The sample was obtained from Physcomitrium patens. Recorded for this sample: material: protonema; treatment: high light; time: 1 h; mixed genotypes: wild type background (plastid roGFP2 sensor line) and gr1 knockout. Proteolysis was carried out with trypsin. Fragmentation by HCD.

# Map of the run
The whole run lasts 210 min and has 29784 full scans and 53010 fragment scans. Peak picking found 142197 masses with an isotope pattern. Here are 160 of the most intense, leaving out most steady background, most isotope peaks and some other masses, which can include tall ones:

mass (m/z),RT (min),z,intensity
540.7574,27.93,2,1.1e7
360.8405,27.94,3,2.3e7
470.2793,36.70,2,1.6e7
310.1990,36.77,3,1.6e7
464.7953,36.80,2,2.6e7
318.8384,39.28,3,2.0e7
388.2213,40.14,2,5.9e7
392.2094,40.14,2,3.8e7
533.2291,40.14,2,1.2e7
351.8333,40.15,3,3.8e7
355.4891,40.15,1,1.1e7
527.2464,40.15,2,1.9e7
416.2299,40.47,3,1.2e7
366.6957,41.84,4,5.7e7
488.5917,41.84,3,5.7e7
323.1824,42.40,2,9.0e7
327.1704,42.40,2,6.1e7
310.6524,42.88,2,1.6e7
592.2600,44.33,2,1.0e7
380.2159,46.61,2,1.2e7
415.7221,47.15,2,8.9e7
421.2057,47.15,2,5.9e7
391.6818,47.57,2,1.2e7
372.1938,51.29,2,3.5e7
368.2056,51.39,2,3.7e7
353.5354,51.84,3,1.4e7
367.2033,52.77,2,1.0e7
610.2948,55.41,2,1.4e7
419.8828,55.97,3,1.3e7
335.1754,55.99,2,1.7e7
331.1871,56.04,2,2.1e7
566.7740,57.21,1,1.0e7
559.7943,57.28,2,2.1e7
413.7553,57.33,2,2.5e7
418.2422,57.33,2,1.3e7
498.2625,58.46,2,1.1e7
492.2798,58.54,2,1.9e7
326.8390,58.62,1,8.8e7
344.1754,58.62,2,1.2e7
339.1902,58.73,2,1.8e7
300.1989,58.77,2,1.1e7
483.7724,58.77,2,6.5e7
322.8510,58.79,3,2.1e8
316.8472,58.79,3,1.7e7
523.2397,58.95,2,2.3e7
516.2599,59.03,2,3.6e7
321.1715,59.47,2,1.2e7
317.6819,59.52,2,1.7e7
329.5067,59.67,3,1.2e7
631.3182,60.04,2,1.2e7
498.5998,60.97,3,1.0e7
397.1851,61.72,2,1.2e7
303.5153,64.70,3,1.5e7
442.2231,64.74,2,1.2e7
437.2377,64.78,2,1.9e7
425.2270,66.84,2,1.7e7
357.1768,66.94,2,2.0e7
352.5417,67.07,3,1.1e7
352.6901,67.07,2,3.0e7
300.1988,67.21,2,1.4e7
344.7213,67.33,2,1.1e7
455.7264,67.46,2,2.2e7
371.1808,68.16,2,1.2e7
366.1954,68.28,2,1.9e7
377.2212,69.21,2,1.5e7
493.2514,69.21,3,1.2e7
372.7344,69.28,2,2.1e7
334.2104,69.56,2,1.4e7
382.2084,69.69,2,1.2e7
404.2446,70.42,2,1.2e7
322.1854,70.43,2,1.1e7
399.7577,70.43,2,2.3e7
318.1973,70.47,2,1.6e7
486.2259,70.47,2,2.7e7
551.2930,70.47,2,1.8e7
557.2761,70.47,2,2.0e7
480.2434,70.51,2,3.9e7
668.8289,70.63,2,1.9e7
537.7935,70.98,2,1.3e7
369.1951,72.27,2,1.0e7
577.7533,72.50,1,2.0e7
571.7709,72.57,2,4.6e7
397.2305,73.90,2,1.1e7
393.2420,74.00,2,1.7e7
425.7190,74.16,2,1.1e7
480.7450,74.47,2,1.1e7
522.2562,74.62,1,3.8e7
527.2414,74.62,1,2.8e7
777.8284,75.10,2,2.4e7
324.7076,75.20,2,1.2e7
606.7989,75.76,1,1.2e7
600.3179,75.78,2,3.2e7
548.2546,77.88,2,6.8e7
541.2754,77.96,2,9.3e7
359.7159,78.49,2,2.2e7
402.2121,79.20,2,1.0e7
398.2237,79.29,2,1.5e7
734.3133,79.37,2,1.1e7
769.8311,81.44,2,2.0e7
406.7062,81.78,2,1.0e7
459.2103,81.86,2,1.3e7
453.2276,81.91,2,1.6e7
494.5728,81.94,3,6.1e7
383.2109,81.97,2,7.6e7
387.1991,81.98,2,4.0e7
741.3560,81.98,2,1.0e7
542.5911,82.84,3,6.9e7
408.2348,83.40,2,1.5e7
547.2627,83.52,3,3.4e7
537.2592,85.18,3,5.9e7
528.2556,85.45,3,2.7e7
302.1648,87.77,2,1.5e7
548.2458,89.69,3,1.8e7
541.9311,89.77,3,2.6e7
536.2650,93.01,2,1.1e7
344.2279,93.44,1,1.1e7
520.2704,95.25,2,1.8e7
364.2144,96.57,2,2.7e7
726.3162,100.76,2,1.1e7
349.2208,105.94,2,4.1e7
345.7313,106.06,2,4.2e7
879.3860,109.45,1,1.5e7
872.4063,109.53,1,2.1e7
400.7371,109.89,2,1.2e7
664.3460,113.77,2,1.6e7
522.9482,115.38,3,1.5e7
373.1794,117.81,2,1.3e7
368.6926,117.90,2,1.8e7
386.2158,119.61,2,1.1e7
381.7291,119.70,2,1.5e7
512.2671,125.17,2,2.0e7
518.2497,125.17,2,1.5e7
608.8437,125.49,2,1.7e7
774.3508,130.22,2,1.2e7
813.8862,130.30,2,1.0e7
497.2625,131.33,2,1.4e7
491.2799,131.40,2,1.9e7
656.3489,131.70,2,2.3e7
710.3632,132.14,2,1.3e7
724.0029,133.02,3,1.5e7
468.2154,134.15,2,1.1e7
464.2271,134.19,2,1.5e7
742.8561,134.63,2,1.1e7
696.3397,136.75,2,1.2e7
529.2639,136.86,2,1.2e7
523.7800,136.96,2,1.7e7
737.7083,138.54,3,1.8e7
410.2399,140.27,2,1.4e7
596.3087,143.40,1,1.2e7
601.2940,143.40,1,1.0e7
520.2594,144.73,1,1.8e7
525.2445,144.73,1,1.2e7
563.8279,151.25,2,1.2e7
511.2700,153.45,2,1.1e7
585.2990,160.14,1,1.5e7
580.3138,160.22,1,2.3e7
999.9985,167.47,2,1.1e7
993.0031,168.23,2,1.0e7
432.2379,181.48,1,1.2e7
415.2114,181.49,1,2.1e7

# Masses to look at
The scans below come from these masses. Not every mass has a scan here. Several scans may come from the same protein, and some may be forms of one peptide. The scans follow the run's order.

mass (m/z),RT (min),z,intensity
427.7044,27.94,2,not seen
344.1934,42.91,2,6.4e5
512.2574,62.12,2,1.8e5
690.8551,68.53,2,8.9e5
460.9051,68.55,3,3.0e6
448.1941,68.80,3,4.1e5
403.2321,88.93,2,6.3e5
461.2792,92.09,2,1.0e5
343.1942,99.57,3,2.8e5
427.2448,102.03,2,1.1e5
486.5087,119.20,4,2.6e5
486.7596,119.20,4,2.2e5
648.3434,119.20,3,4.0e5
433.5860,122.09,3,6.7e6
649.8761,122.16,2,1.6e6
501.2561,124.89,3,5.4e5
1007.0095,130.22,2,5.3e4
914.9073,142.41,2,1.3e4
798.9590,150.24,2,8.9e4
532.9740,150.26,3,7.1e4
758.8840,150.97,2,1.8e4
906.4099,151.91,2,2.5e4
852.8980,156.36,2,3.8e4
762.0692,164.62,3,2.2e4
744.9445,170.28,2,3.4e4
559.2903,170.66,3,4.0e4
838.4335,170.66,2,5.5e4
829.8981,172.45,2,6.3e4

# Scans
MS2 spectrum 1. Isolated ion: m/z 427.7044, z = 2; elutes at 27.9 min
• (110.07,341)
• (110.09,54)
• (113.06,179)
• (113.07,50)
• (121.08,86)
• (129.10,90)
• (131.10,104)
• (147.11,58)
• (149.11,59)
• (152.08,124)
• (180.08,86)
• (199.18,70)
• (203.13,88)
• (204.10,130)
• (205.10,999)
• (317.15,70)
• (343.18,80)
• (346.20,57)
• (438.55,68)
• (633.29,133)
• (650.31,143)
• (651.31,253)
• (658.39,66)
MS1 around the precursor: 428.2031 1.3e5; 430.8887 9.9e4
Peptide: not identified

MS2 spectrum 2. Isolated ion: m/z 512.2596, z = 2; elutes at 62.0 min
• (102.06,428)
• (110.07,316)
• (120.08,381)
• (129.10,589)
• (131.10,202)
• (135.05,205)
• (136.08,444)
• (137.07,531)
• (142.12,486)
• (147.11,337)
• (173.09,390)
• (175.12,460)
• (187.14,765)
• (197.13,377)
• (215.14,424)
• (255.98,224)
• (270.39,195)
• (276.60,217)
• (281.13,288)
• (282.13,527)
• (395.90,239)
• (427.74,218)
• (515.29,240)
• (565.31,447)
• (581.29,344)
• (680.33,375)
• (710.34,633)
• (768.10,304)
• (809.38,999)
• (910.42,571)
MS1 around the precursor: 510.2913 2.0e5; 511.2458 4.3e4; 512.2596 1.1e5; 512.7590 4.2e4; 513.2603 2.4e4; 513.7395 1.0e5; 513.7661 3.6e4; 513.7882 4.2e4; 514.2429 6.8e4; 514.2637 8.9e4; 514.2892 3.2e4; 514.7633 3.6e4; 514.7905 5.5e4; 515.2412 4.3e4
Peptide: ITEDYQVR
Certainty: good
Protein: Acyl-coenzyme A oxidase (LOC112290726, A9RZ70)
Fragment assignments:
809.38: y6
187.14: a2
910.42: y7
175.12: y1
565.31: y4
136.08: imm. Y
102.06: imm. E
215.14: b2
197.13: b2-H2O
680.33: y5

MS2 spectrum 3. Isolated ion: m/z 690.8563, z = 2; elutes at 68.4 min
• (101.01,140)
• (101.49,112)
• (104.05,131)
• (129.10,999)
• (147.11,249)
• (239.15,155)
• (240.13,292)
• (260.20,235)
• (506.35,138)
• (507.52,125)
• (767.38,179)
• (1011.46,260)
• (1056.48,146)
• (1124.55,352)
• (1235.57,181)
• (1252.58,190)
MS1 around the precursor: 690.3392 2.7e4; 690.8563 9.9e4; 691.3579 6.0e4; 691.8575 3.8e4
Peptide: KQIEDYSQEIK
Certainty: firm
Protein: ATP synthase subunit alpha, chloroplastic (atpA, Q6YXK3)
Fragment assignments:
129.10: y1-H2O
1124.55: y9
240.13: b2-NH3
1011.46: y8
147.11: y1
260.20: y2
1235.57: y10-NH3
239.15: b2-H2O

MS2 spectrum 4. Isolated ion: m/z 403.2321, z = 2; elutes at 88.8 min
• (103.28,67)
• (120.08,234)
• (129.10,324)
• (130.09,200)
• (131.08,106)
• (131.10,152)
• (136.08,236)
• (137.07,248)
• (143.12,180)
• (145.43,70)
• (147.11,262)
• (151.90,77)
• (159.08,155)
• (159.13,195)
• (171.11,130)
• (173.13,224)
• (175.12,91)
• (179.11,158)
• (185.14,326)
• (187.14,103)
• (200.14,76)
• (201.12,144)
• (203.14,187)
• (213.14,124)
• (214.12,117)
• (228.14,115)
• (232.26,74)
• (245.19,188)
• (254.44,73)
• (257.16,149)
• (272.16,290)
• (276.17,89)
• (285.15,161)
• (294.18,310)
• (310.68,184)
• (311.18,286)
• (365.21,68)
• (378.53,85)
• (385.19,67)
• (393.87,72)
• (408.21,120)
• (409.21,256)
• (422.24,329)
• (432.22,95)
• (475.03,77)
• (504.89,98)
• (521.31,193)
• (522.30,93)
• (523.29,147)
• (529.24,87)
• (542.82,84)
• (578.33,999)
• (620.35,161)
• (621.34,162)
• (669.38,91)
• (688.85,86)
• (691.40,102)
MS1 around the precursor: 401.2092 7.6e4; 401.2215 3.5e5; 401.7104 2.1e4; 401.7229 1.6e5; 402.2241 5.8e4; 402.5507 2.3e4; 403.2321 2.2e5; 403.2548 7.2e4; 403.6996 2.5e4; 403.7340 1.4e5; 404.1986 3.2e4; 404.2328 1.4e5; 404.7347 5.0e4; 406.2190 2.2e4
Peptide: GGIGVGAFK
Certainty: firm
Protein: 40S ribosomal protein S19 (LOC112294075, A9SNK0)
Fragment assignments:
578.33: y6
422.24: y4
129.10: y1-H2O
294.18: y2
147.11: y1
120.08: imm. F
130.09: y1-NH3
521.31: y5
285.15: b4
257.16: a4
214.12: int. GVG
228.14: b3
691.40: y7
276.17: y2-H2O
200.14: a3
365.21: y3

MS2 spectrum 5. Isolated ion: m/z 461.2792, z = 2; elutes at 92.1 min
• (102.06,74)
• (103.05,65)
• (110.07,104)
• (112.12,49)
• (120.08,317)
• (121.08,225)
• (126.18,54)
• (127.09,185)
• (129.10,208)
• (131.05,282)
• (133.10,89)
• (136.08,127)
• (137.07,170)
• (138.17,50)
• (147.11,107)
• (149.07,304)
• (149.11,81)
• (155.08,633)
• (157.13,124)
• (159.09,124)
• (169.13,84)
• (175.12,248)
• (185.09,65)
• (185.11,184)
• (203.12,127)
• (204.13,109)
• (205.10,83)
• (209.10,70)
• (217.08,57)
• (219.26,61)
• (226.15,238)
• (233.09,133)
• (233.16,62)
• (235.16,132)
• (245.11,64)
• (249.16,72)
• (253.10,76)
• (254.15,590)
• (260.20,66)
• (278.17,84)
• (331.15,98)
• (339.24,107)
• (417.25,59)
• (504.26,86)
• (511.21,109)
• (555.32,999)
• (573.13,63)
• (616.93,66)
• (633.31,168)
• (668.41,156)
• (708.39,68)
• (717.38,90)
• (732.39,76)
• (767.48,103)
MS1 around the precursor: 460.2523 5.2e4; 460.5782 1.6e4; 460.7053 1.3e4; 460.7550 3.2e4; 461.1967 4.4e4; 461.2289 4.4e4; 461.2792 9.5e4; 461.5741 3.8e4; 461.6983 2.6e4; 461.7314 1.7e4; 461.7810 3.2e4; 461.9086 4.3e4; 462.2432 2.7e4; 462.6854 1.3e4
Peptide: GPVIPSPVR
Certainty: good
Protein: Uroporphyrinogen decarboxylase (LOC112290427, A0A2K1JLF0)
Fragment assignments:
555.32: y5
155.08: b2
254.15: b3
175.12: y1
226.15: a3
127.09: a2
137.07: b2-H2O
668.41: y6
767.48: y7
278.17: y5^2
185.09: int. PS

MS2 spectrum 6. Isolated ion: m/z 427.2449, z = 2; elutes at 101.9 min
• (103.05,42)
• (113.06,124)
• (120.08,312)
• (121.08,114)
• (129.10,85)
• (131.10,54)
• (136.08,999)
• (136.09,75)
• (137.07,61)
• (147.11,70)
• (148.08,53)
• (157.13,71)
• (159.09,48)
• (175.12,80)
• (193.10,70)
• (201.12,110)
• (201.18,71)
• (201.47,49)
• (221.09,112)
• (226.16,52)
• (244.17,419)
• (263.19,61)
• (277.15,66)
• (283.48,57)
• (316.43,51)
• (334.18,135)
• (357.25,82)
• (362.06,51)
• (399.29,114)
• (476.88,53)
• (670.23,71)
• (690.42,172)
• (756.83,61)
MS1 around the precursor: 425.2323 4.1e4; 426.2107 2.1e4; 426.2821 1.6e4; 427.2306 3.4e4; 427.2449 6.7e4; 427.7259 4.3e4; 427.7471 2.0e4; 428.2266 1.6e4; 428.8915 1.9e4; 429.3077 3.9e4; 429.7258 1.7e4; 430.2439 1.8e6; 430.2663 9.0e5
Peptide: YGYLLPK
Certainty: good
Protein: Acyl-coenzyme A oxidase (LOC112290726, A9RZ70)
Fragment assignments:
136.08: imm. Y
244.17: y2
690.42: y6
334.18: int. GYL
221.09: b2
129.10: y1-H2O
357.25: y3
193.10: a2
147.11: y1
277.15: int. YL
226.16: y2-H2O

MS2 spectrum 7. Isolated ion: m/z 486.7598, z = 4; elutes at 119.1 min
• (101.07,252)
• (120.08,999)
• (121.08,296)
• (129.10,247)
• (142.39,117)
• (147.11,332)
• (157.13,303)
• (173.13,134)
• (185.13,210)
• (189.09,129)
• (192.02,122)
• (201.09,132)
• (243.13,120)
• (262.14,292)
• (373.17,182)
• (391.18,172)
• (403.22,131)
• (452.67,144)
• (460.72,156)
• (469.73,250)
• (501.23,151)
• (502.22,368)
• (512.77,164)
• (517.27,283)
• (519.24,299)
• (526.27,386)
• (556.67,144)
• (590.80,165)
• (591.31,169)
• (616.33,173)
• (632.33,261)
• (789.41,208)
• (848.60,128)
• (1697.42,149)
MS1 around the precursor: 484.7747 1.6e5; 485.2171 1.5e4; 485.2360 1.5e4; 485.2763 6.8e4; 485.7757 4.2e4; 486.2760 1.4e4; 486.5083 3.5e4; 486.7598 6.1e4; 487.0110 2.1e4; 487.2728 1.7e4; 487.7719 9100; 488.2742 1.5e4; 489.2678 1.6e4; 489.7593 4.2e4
Peptide: EAIKEHTELFLLQEDK picked at isotope +1
Certainty: firm
Protein: ATP synthase subunit alpha, chloroplastic (atpA, Q6YXK3)
Fragment assignments:
120.08: imm. F
526.27: b9^2
502.22: y4-NH3
147.11: y1
157.13: int. AI-CO
519.24: y4
262.14: y2
517.27: b9-H2O^2
632.33: y5
101.07: imm. Q
469.73: b8^2
129.10: y1-H2O
185.13: int. AI
373.17: y3-H2O
391.18: y3
590.80: b10-H2O^2
460.72: b8-H2O^2
501.23: y4-H2O
201.09: b2
243.13: int. EL

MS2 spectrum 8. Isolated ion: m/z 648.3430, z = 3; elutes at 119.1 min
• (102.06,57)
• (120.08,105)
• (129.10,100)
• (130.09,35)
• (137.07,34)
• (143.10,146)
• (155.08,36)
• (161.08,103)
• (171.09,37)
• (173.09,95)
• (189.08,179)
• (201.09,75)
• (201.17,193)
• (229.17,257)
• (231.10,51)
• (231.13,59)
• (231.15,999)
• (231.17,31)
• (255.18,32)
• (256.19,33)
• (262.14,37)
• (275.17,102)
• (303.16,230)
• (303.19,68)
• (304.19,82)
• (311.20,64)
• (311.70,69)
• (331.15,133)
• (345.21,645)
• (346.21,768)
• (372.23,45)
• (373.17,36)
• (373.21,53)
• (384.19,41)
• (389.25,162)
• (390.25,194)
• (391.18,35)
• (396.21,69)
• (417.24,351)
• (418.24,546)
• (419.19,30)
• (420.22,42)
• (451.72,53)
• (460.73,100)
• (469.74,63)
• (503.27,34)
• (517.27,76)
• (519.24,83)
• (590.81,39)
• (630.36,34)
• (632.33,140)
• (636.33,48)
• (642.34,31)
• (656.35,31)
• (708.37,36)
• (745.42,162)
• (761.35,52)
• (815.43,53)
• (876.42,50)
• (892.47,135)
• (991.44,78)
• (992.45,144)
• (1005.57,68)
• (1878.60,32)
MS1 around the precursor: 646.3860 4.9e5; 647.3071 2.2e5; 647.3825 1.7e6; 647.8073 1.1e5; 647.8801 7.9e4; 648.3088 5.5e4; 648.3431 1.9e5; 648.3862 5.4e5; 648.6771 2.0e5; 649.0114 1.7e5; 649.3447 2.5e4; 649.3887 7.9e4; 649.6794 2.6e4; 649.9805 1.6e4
Peptide: EAIKEHTELFLLQEDK
Certainty: firm
Protein: ATP synthase subunit alpha, chloroplastic (atpA, Q6YXK3)
Fragment assignments:
745.42: y6
632.33: y5
892.47: y7
120.08: imm. F
129.10: y1-H2O
460.73: b8-H2O^2
173.09: a2
519.24: y4
517.27: b9-H2O^2
201.09: b2
396.21: b7-H2O^2
1005.57: y8
469.74: b8^2
102.06: a1
373.21: y6^2
815.43: y13^2
590.81: b10-H2O^2
262.14: y2
373.17: y3-H2O
708.37: b6
130.09: y1-NH3
391.18: y3
656.35: b11^2
642.34: p-H2O^3

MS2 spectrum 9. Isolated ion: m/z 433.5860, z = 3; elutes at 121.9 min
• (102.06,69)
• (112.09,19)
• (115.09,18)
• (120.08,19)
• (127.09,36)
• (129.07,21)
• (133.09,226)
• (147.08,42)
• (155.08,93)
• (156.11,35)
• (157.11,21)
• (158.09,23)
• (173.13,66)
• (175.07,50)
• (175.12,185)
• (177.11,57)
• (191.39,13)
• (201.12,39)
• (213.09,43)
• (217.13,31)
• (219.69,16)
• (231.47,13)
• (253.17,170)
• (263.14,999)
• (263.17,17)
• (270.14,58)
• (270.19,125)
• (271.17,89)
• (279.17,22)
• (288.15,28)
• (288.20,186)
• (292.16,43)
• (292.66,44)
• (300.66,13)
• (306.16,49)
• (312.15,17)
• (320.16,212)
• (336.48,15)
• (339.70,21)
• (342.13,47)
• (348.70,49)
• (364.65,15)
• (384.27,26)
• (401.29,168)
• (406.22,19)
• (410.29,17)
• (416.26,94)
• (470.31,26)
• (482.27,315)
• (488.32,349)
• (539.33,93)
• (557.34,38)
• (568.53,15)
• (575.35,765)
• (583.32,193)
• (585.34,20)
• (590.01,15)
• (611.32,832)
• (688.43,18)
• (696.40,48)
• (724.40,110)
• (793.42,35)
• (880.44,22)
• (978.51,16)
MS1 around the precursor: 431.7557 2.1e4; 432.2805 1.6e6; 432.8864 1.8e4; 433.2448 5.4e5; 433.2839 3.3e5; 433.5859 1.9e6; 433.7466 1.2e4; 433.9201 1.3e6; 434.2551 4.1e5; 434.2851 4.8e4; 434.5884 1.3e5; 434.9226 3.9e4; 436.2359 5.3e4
Peptide: IRPDEISSIIR
Certainty: firm
Protein: ATP synthase subunit alpha, chloroplastic (atpA, Q6YXK3)
Fragment assignments:
611.32: b5
575.35: y5
488.32: y4
482.27: b4
583.32: a5
288.20: y2
175.12: y1
253.17: b2-NH3
401.29: y3
270.19: b2
724.40: b6
271.17: y2-NH3
102.06: imm. E
173.13: int. IS-CO
270.14: int. ISS-H2O
175.07: int. SS
306.16: b5^2
696.40: a6
342.13: int. PDE
213.09: int. PD
147.08: int. SS-CO
201.12: int. IS
557.34: y5-H2O
127.09: b2-NH3^2
793.42: b7-H2O
288.15: int. ISS
470.31: y4-H2O
158.09: y1-NH3
279.17: y5-H2O^2
880.44: b8-H2O
157.11: y1-H2O
406.22: b7^2
112.09: imm. R-NH3
688.43: y6

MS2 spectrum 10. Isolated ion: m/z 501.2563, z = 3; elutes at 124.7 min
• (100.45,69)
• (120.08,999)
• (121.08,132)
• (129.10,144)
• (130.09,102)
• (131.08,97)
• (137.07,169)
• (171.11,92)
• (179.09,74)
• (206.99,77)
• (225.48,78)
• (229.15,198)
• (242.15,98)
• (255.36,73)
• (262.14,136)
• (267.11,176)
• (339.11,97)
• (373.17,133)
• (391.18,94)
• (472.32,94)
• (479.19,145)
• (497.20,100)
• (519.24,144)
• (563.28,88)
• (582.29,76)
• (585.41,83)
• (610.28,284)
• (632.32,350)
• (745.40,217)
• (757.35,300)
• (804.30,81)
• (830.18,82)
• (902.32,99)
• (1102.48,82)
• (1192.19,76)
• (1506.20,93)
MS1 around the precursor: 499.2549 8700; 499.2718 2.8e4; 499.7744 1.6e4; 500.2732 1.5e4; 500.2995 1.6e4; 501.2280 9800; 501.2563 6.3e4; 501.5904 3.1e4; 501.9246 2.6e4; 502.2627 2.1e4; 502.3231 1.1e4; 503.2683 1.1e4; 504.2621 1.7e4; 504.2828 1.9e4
Relative to scan 8, this peptide measures about 441.26 Da lighter. The peaks in common include that scan's y2, y3, y4, y5 and y6. Shifted by that mass: scan 8's b6 to 267.11 (b2 here).
Peptide: EHTELFLLQEDK
Certainty: firm
Protein: ATP synthase subunit alpha, chloroplastic (atpA, Q6YXK3)
Fragment assignments:
120.08: imm. F
632.32: y5
757.35: b6
610.28: b5
745.40: y6
267.11: b2
479.19: b4-H2O
129.10: y1-H2O
519.24: y4
262.14: y2
373.17: y3-H2O
130.09: y1-NH3
497.20: b4
242.15: int. LQ
391.18: y3

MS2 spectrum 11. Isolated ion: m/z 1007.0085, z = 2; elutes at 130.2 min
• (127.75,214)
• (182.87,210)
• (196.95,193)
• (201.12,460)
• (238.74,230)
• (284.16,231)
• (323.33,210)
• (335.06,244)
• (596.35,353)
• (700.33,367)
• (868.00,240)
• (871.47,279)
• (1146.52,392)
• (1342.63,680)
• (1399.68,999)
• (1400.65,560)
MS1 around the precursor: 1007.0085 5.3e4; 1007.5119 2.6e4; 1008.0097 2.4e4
Peptide: TVVGGSLGPVC(+57.02)DTSSPGIGPR
Certainty: good
Protein: Phosphatidic acid phosphatase type 2/haloperoxidase domain-containing protein (LOC112283674, A9TAS6)
Fragment assignments:
1399.68: y14
1342.63: y13
201.12: b2
1146.52: y11
700.33: y14^2
596.35: y6
871.47: y9

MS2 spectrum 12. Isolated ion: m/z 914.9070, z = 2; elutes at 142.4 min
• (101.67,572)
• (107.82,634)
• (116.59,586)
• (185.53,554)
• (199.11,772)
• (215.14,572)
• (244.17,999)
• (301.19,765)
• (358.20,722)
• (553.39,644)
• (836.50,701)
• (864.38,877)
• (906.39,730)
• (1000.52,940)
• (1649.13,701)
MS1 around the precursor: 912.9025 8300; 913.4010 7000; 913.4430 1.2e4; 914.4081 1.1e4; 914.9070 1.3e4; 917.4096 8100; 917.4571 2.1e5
Peptide: TPEM(+15.99)DNQASFWFGGPK picked at isotope +1
Certainty: fair
Protein: Phosphatidic acid phosphatase type 2/haloperoxidase domain-containing protein (LOC112283674, A9TAS6), if the peptide is right
Fragment assignments:
244.17: y2
199.11: b2
301.19: y3
358.20: y4

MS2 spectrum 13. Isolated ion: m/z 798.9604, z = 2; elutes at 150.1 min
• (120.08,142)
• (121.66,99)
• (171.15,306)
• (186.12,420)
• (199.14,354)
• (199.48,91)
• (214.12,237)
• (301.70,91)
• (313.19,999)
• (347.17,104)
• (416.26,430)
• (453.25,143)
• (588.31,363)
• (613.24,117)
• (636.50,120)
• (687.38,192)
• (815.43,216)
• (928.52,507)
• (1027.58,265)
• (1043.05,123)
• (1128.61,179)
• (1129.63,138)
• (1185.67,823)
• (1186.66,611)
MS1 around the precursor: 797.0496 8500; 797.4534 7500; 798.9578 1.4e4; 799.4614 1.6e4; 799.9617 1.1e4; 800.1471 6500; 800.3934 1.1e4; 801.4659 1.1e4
Peptide: VVNVGTVLQVGDGIAR
Certainty: firm
Protein: ATP synthase subunit alpha, chloroplastic (atpA, Q6YXK3)
Fragment assignments:
313.19: b3
1185.67: y12
928.52: y9
416.26: y4
186.12: int. VN-CO
588.31: y6
199.14: b2
171.15: a2
1027.58: y10
214.12: int. VN
815.43: y8
687.38: y7

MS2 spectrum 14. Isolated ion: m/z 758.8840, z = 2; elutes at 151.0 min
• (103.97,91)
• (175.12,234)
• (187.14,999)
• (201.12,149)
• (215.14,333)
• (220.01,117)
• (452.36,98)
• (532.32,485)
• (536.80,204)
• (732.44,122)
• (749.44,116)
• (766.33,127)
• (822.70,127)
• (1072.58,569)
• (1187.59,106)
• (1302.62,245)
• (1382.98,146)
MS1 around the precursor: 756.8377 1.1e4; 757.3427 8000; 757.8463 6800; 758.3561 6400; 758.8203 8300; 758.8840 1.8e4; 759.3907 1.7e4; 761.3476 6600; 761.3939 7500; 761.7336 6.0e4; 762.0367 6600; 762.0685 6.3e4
Peptide: TLDDPDQSLPFIR
Certainty: firm
Protein: Uroporphyrinogen decarboxylase (LOC112290427, A0A2K1JLF0)
Fragment assignments:
187.14: a2
1072.58: y9
532.32: y4
215.14: b2
1302.62: y11
175.12: y1
536.80: y9^2
201.12: int. SL
732.44: y6
1187.59: y10

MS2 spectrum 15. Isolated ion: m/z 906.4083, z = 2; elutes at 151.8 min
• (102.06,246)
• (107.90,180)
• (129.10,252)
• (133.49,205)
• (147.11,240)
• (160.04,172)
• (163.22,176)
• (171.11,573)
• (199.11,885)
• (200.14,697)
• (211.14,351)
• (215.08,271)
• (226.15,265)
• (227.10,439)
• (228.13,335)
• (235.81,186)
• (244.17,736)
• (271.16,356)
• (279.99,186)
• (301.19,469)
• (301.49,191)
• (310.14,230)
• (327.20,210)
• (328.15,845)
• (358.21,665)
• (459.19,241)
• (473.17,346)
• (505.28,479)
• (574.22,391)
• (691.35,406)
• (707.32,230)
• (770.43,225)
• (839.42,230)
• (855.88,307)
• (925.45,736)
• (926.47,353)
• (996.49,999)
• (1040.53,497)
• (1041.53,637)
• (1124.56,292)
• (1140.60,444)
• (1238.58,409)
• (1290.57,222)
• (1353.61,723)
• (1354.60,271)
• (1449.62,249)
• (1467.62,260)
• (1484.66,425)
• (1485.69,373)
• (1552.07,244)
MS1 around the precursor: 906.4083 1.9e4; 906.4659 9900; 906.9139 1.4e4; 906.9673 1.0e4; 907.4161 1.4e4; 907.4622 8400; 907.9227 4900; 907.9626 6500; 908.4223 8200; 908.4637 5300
Peptide: TPEMDNQASFWFGGPK
Certainty: firm
Protein: Phosphatidic acid phosphatase type 2/haloperoxidase domain-containing protein (LOC112283674, A9TAS6)
Fragment assignments:
996.49: y9
199.11: b2
328.15: b3
244.17: y2
925.45: y8
1353.61: y12
358.21: y4
171.11: a2
505.28: y5
301.19: y3
227.10: int. PE
1484.66: y13
1238.58: y11
691.35: y6
574.22: b5
473.17: int. PEMD
855.88: y15^2
1124.56: y10
226.15: y2-H2O
1467.62: y13-NH3
129.10: y1-H2O
102.06: imm. E
459.19: b4
147.11: y1
310.14: b3-H2O

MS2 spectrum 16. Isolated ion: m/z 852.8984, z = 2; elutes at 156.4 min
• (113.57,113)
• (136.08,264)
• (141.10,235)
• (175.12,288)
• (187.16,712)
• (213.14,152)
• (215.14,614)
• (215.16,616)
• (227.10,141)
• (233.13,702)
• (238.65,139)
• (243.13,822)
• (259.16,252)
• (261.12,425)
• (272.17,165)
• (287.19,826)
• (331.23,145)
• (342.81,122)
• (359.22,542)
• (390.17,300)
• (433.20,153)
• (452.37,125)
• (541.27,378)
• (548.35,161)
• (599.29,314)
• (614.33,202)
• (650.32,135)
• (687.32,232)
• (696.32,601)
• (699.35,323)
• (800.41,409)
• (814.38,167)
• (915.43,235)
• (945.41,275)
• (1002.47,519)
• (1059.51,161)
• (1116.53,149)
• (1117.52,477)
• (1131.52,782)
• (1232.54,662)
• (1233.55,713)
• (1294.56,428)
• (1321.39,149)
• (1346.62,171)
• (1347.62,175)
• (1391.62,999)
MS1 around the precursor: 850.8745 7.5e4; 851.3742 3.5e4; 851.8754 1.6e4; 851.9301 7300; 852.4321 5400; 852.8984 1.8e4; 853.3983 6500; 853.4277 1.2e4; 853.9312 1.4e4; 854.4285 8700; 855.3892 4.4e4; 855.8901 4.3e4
Peptide: ELAPYESDWYYIR
Certainty: firm
Protein: a variant or close relative of 40S ribosomal protein S19 (LOC112294075, A9SNK0)
Fragment assignments:
1391.62: y10
243.13: b2
1131.52: y8
215.14: a2
696.32: y10^2
1002.47: y7
1294.56: y9
800.41: y5
390.17: int. PYE
175.12: y1
136.08: imm. Y
915.43: y6
687.32: y10-H2O^2
614.33: y4

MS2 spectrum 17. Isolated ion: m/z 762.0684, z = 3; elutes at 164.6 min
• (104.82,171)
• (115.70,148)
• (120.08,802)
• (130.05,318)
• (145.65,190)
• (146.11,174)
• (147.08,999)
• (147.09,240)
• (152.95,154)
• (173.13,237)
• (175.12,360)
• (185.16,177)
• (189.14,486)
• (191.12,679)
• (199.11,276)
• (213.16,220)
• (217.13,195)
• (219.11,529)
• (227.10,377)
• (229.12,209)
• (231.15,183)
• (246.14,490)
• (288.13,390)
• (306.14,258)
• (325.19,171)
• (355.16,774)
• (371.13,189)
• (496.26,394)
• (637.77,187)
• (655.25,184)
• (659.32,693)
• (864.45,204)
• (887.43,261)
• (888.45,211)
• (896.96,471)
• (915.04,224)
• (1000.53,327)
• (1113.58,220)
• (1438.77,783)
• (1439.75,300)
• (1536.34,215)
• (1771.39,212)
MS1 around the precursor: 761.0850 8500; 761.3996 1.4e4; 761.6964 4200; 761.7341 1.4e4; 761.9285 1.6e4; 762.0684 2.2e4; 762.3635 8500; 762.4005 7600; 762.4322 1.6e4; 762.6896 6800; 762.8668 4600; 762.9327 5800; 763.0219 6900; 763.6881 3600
Peptide: AFSLAPEQPEVLLLDYPSHR picked at isotope +2
Certainty: good
Protein: Acyl-coenzyme A oxidase (LOC112290726, A9RZ70)
Fragment assignments:
120.08: imm. F
1438.77: y12
659.32: y5
191.12: a2
219.11: b2
896.96: y15^2
496.26: y4
288.13: b3-H2O
227.10: int. PE
175.12: y1
1000.53: y8
199.11: int. PE-CO
887.43: y7
306.14: b3
213.16: int. VL
888.45: y15-NH3^2
229.12: int. EV
185.16: int. VL-CO

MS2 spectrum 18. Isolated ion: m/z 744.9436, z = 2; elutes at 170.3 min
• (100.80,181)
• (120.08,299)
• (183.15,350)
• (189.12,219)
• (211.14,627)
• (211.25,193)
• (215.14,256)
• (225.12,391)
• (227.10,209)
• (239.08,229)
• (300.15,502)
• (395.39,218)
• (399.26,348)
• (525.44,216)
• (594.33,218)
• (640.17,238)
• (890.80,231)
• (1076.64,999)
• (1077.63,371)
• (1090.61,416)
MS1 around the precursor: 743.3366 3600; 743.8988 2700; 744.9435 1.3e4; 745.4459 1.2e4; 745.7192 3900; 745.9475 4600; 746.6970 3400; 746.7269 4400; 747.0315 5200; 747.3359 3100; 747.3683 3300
Peptide: ELGLPVRPEVPLIG
Certainty: good
Protein: Starch synthase, chloroplastic/amyloplastic (LOC112289745, A0A2K1JP87)
Fragment assignments:
1076.64: y10
211.14: int. LP
300.15: b3
1090.61: b10
225.12: b2-H2O
183.15: int. LP-CO
399.26: y4
215.14: a2
189.12: y2
594.33: b11^2
227.10: int. PE

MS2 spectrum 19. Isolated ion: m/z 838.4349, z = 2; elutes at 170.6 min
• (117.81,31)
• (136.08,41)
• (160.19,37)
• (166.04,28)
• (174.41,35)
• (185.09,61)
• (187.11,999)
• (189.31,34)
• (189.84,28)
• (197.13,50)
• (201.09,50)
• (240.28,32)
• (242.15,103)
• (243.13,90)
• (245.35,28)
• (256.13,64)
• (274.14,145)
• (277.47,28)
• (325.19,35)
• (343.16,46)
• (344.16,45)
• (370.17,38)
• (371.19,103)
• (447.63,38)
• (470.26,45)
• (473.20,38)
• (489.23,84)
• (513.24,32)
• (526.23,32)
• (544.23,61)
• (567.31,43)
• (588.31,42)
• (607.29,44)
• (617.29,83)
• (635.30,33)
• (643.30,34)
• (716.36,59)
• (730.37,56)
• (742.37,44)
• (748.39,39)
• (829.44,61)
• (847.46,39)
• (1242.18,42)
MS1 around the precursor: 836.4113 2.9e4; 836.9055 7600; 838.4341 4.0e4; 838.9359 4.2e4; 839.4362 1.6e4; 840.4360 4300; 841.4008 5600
Peptide: GALEYTIVVAEAANSPA
Certainty: good
Protein: ATP synthase subunit alpha, chloroplastic (atpA, Q6YXK3)
Fragment assignments:
187.11: y2
274.14: y3
242.15: b3
371.19: b4
243.13: int. LE
617.29: b6-H2O
256.13: y3-H2O
185.09: int. SP
730.37: b7-H2O
201.09: int. AE
343.16: int. AEAA
344.16: int. AANS
136.08: imm. Y
847.46: b8
748.39: b7
370.17: y4-H2O
635.30: b6

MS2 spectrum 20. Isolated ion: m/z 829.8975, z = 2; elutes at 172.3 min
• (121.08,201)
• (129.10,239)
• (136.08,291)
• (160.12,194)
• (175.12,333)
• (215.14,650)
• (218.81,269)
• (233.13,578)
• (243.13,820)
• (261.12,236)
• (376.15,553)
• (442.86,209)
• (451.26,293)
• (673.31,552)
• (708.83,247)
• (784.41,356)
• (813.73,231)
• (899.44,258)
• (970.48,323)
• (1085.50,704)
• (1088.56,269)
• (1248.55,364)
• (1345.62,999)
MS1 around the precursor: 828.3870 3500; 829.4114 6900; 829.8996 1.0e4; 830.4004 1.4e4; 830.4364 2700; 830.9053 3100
Peptide: ELAPYDADWFYIR
Certainty: firm
Protein: 40S ribosomal protein S19 (LOC112294075, A9SNK0)
Fragment assignments:
1345.62: y10
243.13: b2
1085.50: y8
215.14: a2
233.13: int. PY-CO
376.15: int. PYD
673.31: y10^2
784.41: y5
175.12: y1
970.48: y7
451.26: y3
136.08: imm. Y
899.44: y6
708.83: y11^2
261.12: int. PY

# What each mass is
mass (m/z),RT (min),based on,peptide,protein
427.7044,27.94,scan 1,unassigned,-
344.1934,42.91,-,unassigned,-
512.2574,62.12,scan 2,ITEDYQVR,Acyl-coenzyme A oxidase (A9RZ70)
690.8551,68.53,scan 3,KQIEDYSQEIK,atpA
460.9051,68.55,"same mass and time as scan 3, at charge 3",KQIEDYSQEIK,atpA
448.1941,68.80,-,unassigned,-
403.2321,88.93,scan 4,GGIGVGAFK,40S ribosomal protein S19 (A9SNK0)
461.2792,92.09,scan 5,GPVIPSPVR,Uroporphyrinogen decarboxylase (A0A2K1JLF0)
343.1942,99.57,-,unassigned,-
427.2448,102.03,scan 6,YGYLLPK,Acyl-coenzyme A oxidase (A9RZ70)
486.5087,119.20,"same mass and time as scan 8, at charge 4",EAIKEHTELFLLQEDK,atpA
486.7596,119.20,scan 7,EAIKEHTELFLLQEDK picked at isotope +1,atpA
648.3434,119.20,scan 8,EAIKEHTELFLLQEDK,atpA
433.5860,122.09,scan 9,IRPDEISSIIR,atpA
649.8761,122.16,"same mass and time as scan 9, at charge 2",IRPDEISSIIR,atpA
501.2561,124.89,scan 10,EHTELFLLQEDK,atpA
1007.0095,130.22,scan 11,TVVGGSLGPVC(+57.02)DTSSPGIGPR,Phosphatidic acid phosphatase type 2/haloperoxidase domain-containing protein (A9TAS6)
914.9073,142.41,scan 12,TPEM(+15.99)DNQASFWFGGPK picked at isotope +1 (uncertain),"Phosphatidic acid phosphatase type 2/haloperoxidase domain-containing protein (A9TAS6), if the peptide is right"
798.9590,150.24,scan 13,VVNVGTVLQVGDGIAR,atpA
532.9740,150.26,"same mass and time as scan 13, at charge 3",VVNVGTVLQVGDGIAR,atpA
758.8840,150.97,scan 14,TLDDPDQSLPFIR,Uroporphyrinogen decarboxylase (A0A2K1JLF0)
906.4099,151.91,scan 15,TPEMDNQASFWFGGPK,Phosphatidic acid phosphatase type 2/haloperoxidase domain-containing protein (A9TAS6)
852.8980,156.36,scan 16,ELAPYESDWYYIR,a variant or close relative of 40S ribosomal protein S19 (A9SNK0)
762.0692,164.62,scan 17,AFSLAPEQPEVLLLDYPSHR picked at isotope +2,Acyl-coenzyme A oxidase (A9RZ70)
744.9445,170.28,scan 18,ELGLPVRPEVPLIG,"Starch synthase, chloroplastic/amyloplastic (A0A2K1JP87)"
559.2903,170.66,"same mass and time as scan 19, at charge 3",GALEYTIVVAEAANSPA,atpA
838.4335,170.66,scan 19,GALEYTIVVAEAANSPA,atpA
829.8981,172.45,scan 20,ELAPYDADWFYIR,40S ribosomal protein S19 (A9SNK0)

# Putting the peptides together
- Scans 2, 6 and 17: 3 peptides of Acyl-coenzyme A oxidase (LOC112290726, A9RZ70). These scans cover residues 181-188, 368-387 and 623-629 of its 680 residues.
- Scans 3, 7, 8, 9, 10, 13 and 19: 6 peptides of ATP synthase subunit alpha, chloroplastic (atpA, Q6YXK3). These scans cover residues 4-41, 217-233 and 492-507 of its 507 residues.
- Scans 4, 16 and 20: 3 peptides of 40S ribosomal protein S19 (LOC112294075, A9SNK0) or of its close relatives.
- Scans 5 and 14: 2 peptides of Uroporphyrinogen decarboxylase (LOC112290427, A0A2K1JLF0). These scans cover residues 162-170 and 180-192 of its 430 residues.
- Scans 11 and 15: 2 peptides of Phosphatidic acid phosphatase type 2/haloperoxidase domain-containing protein (LOC112283674, A9TAS6). These scans cover residues 243-258 and 375-395 of its 476 residues. Scan 12 may belong here too.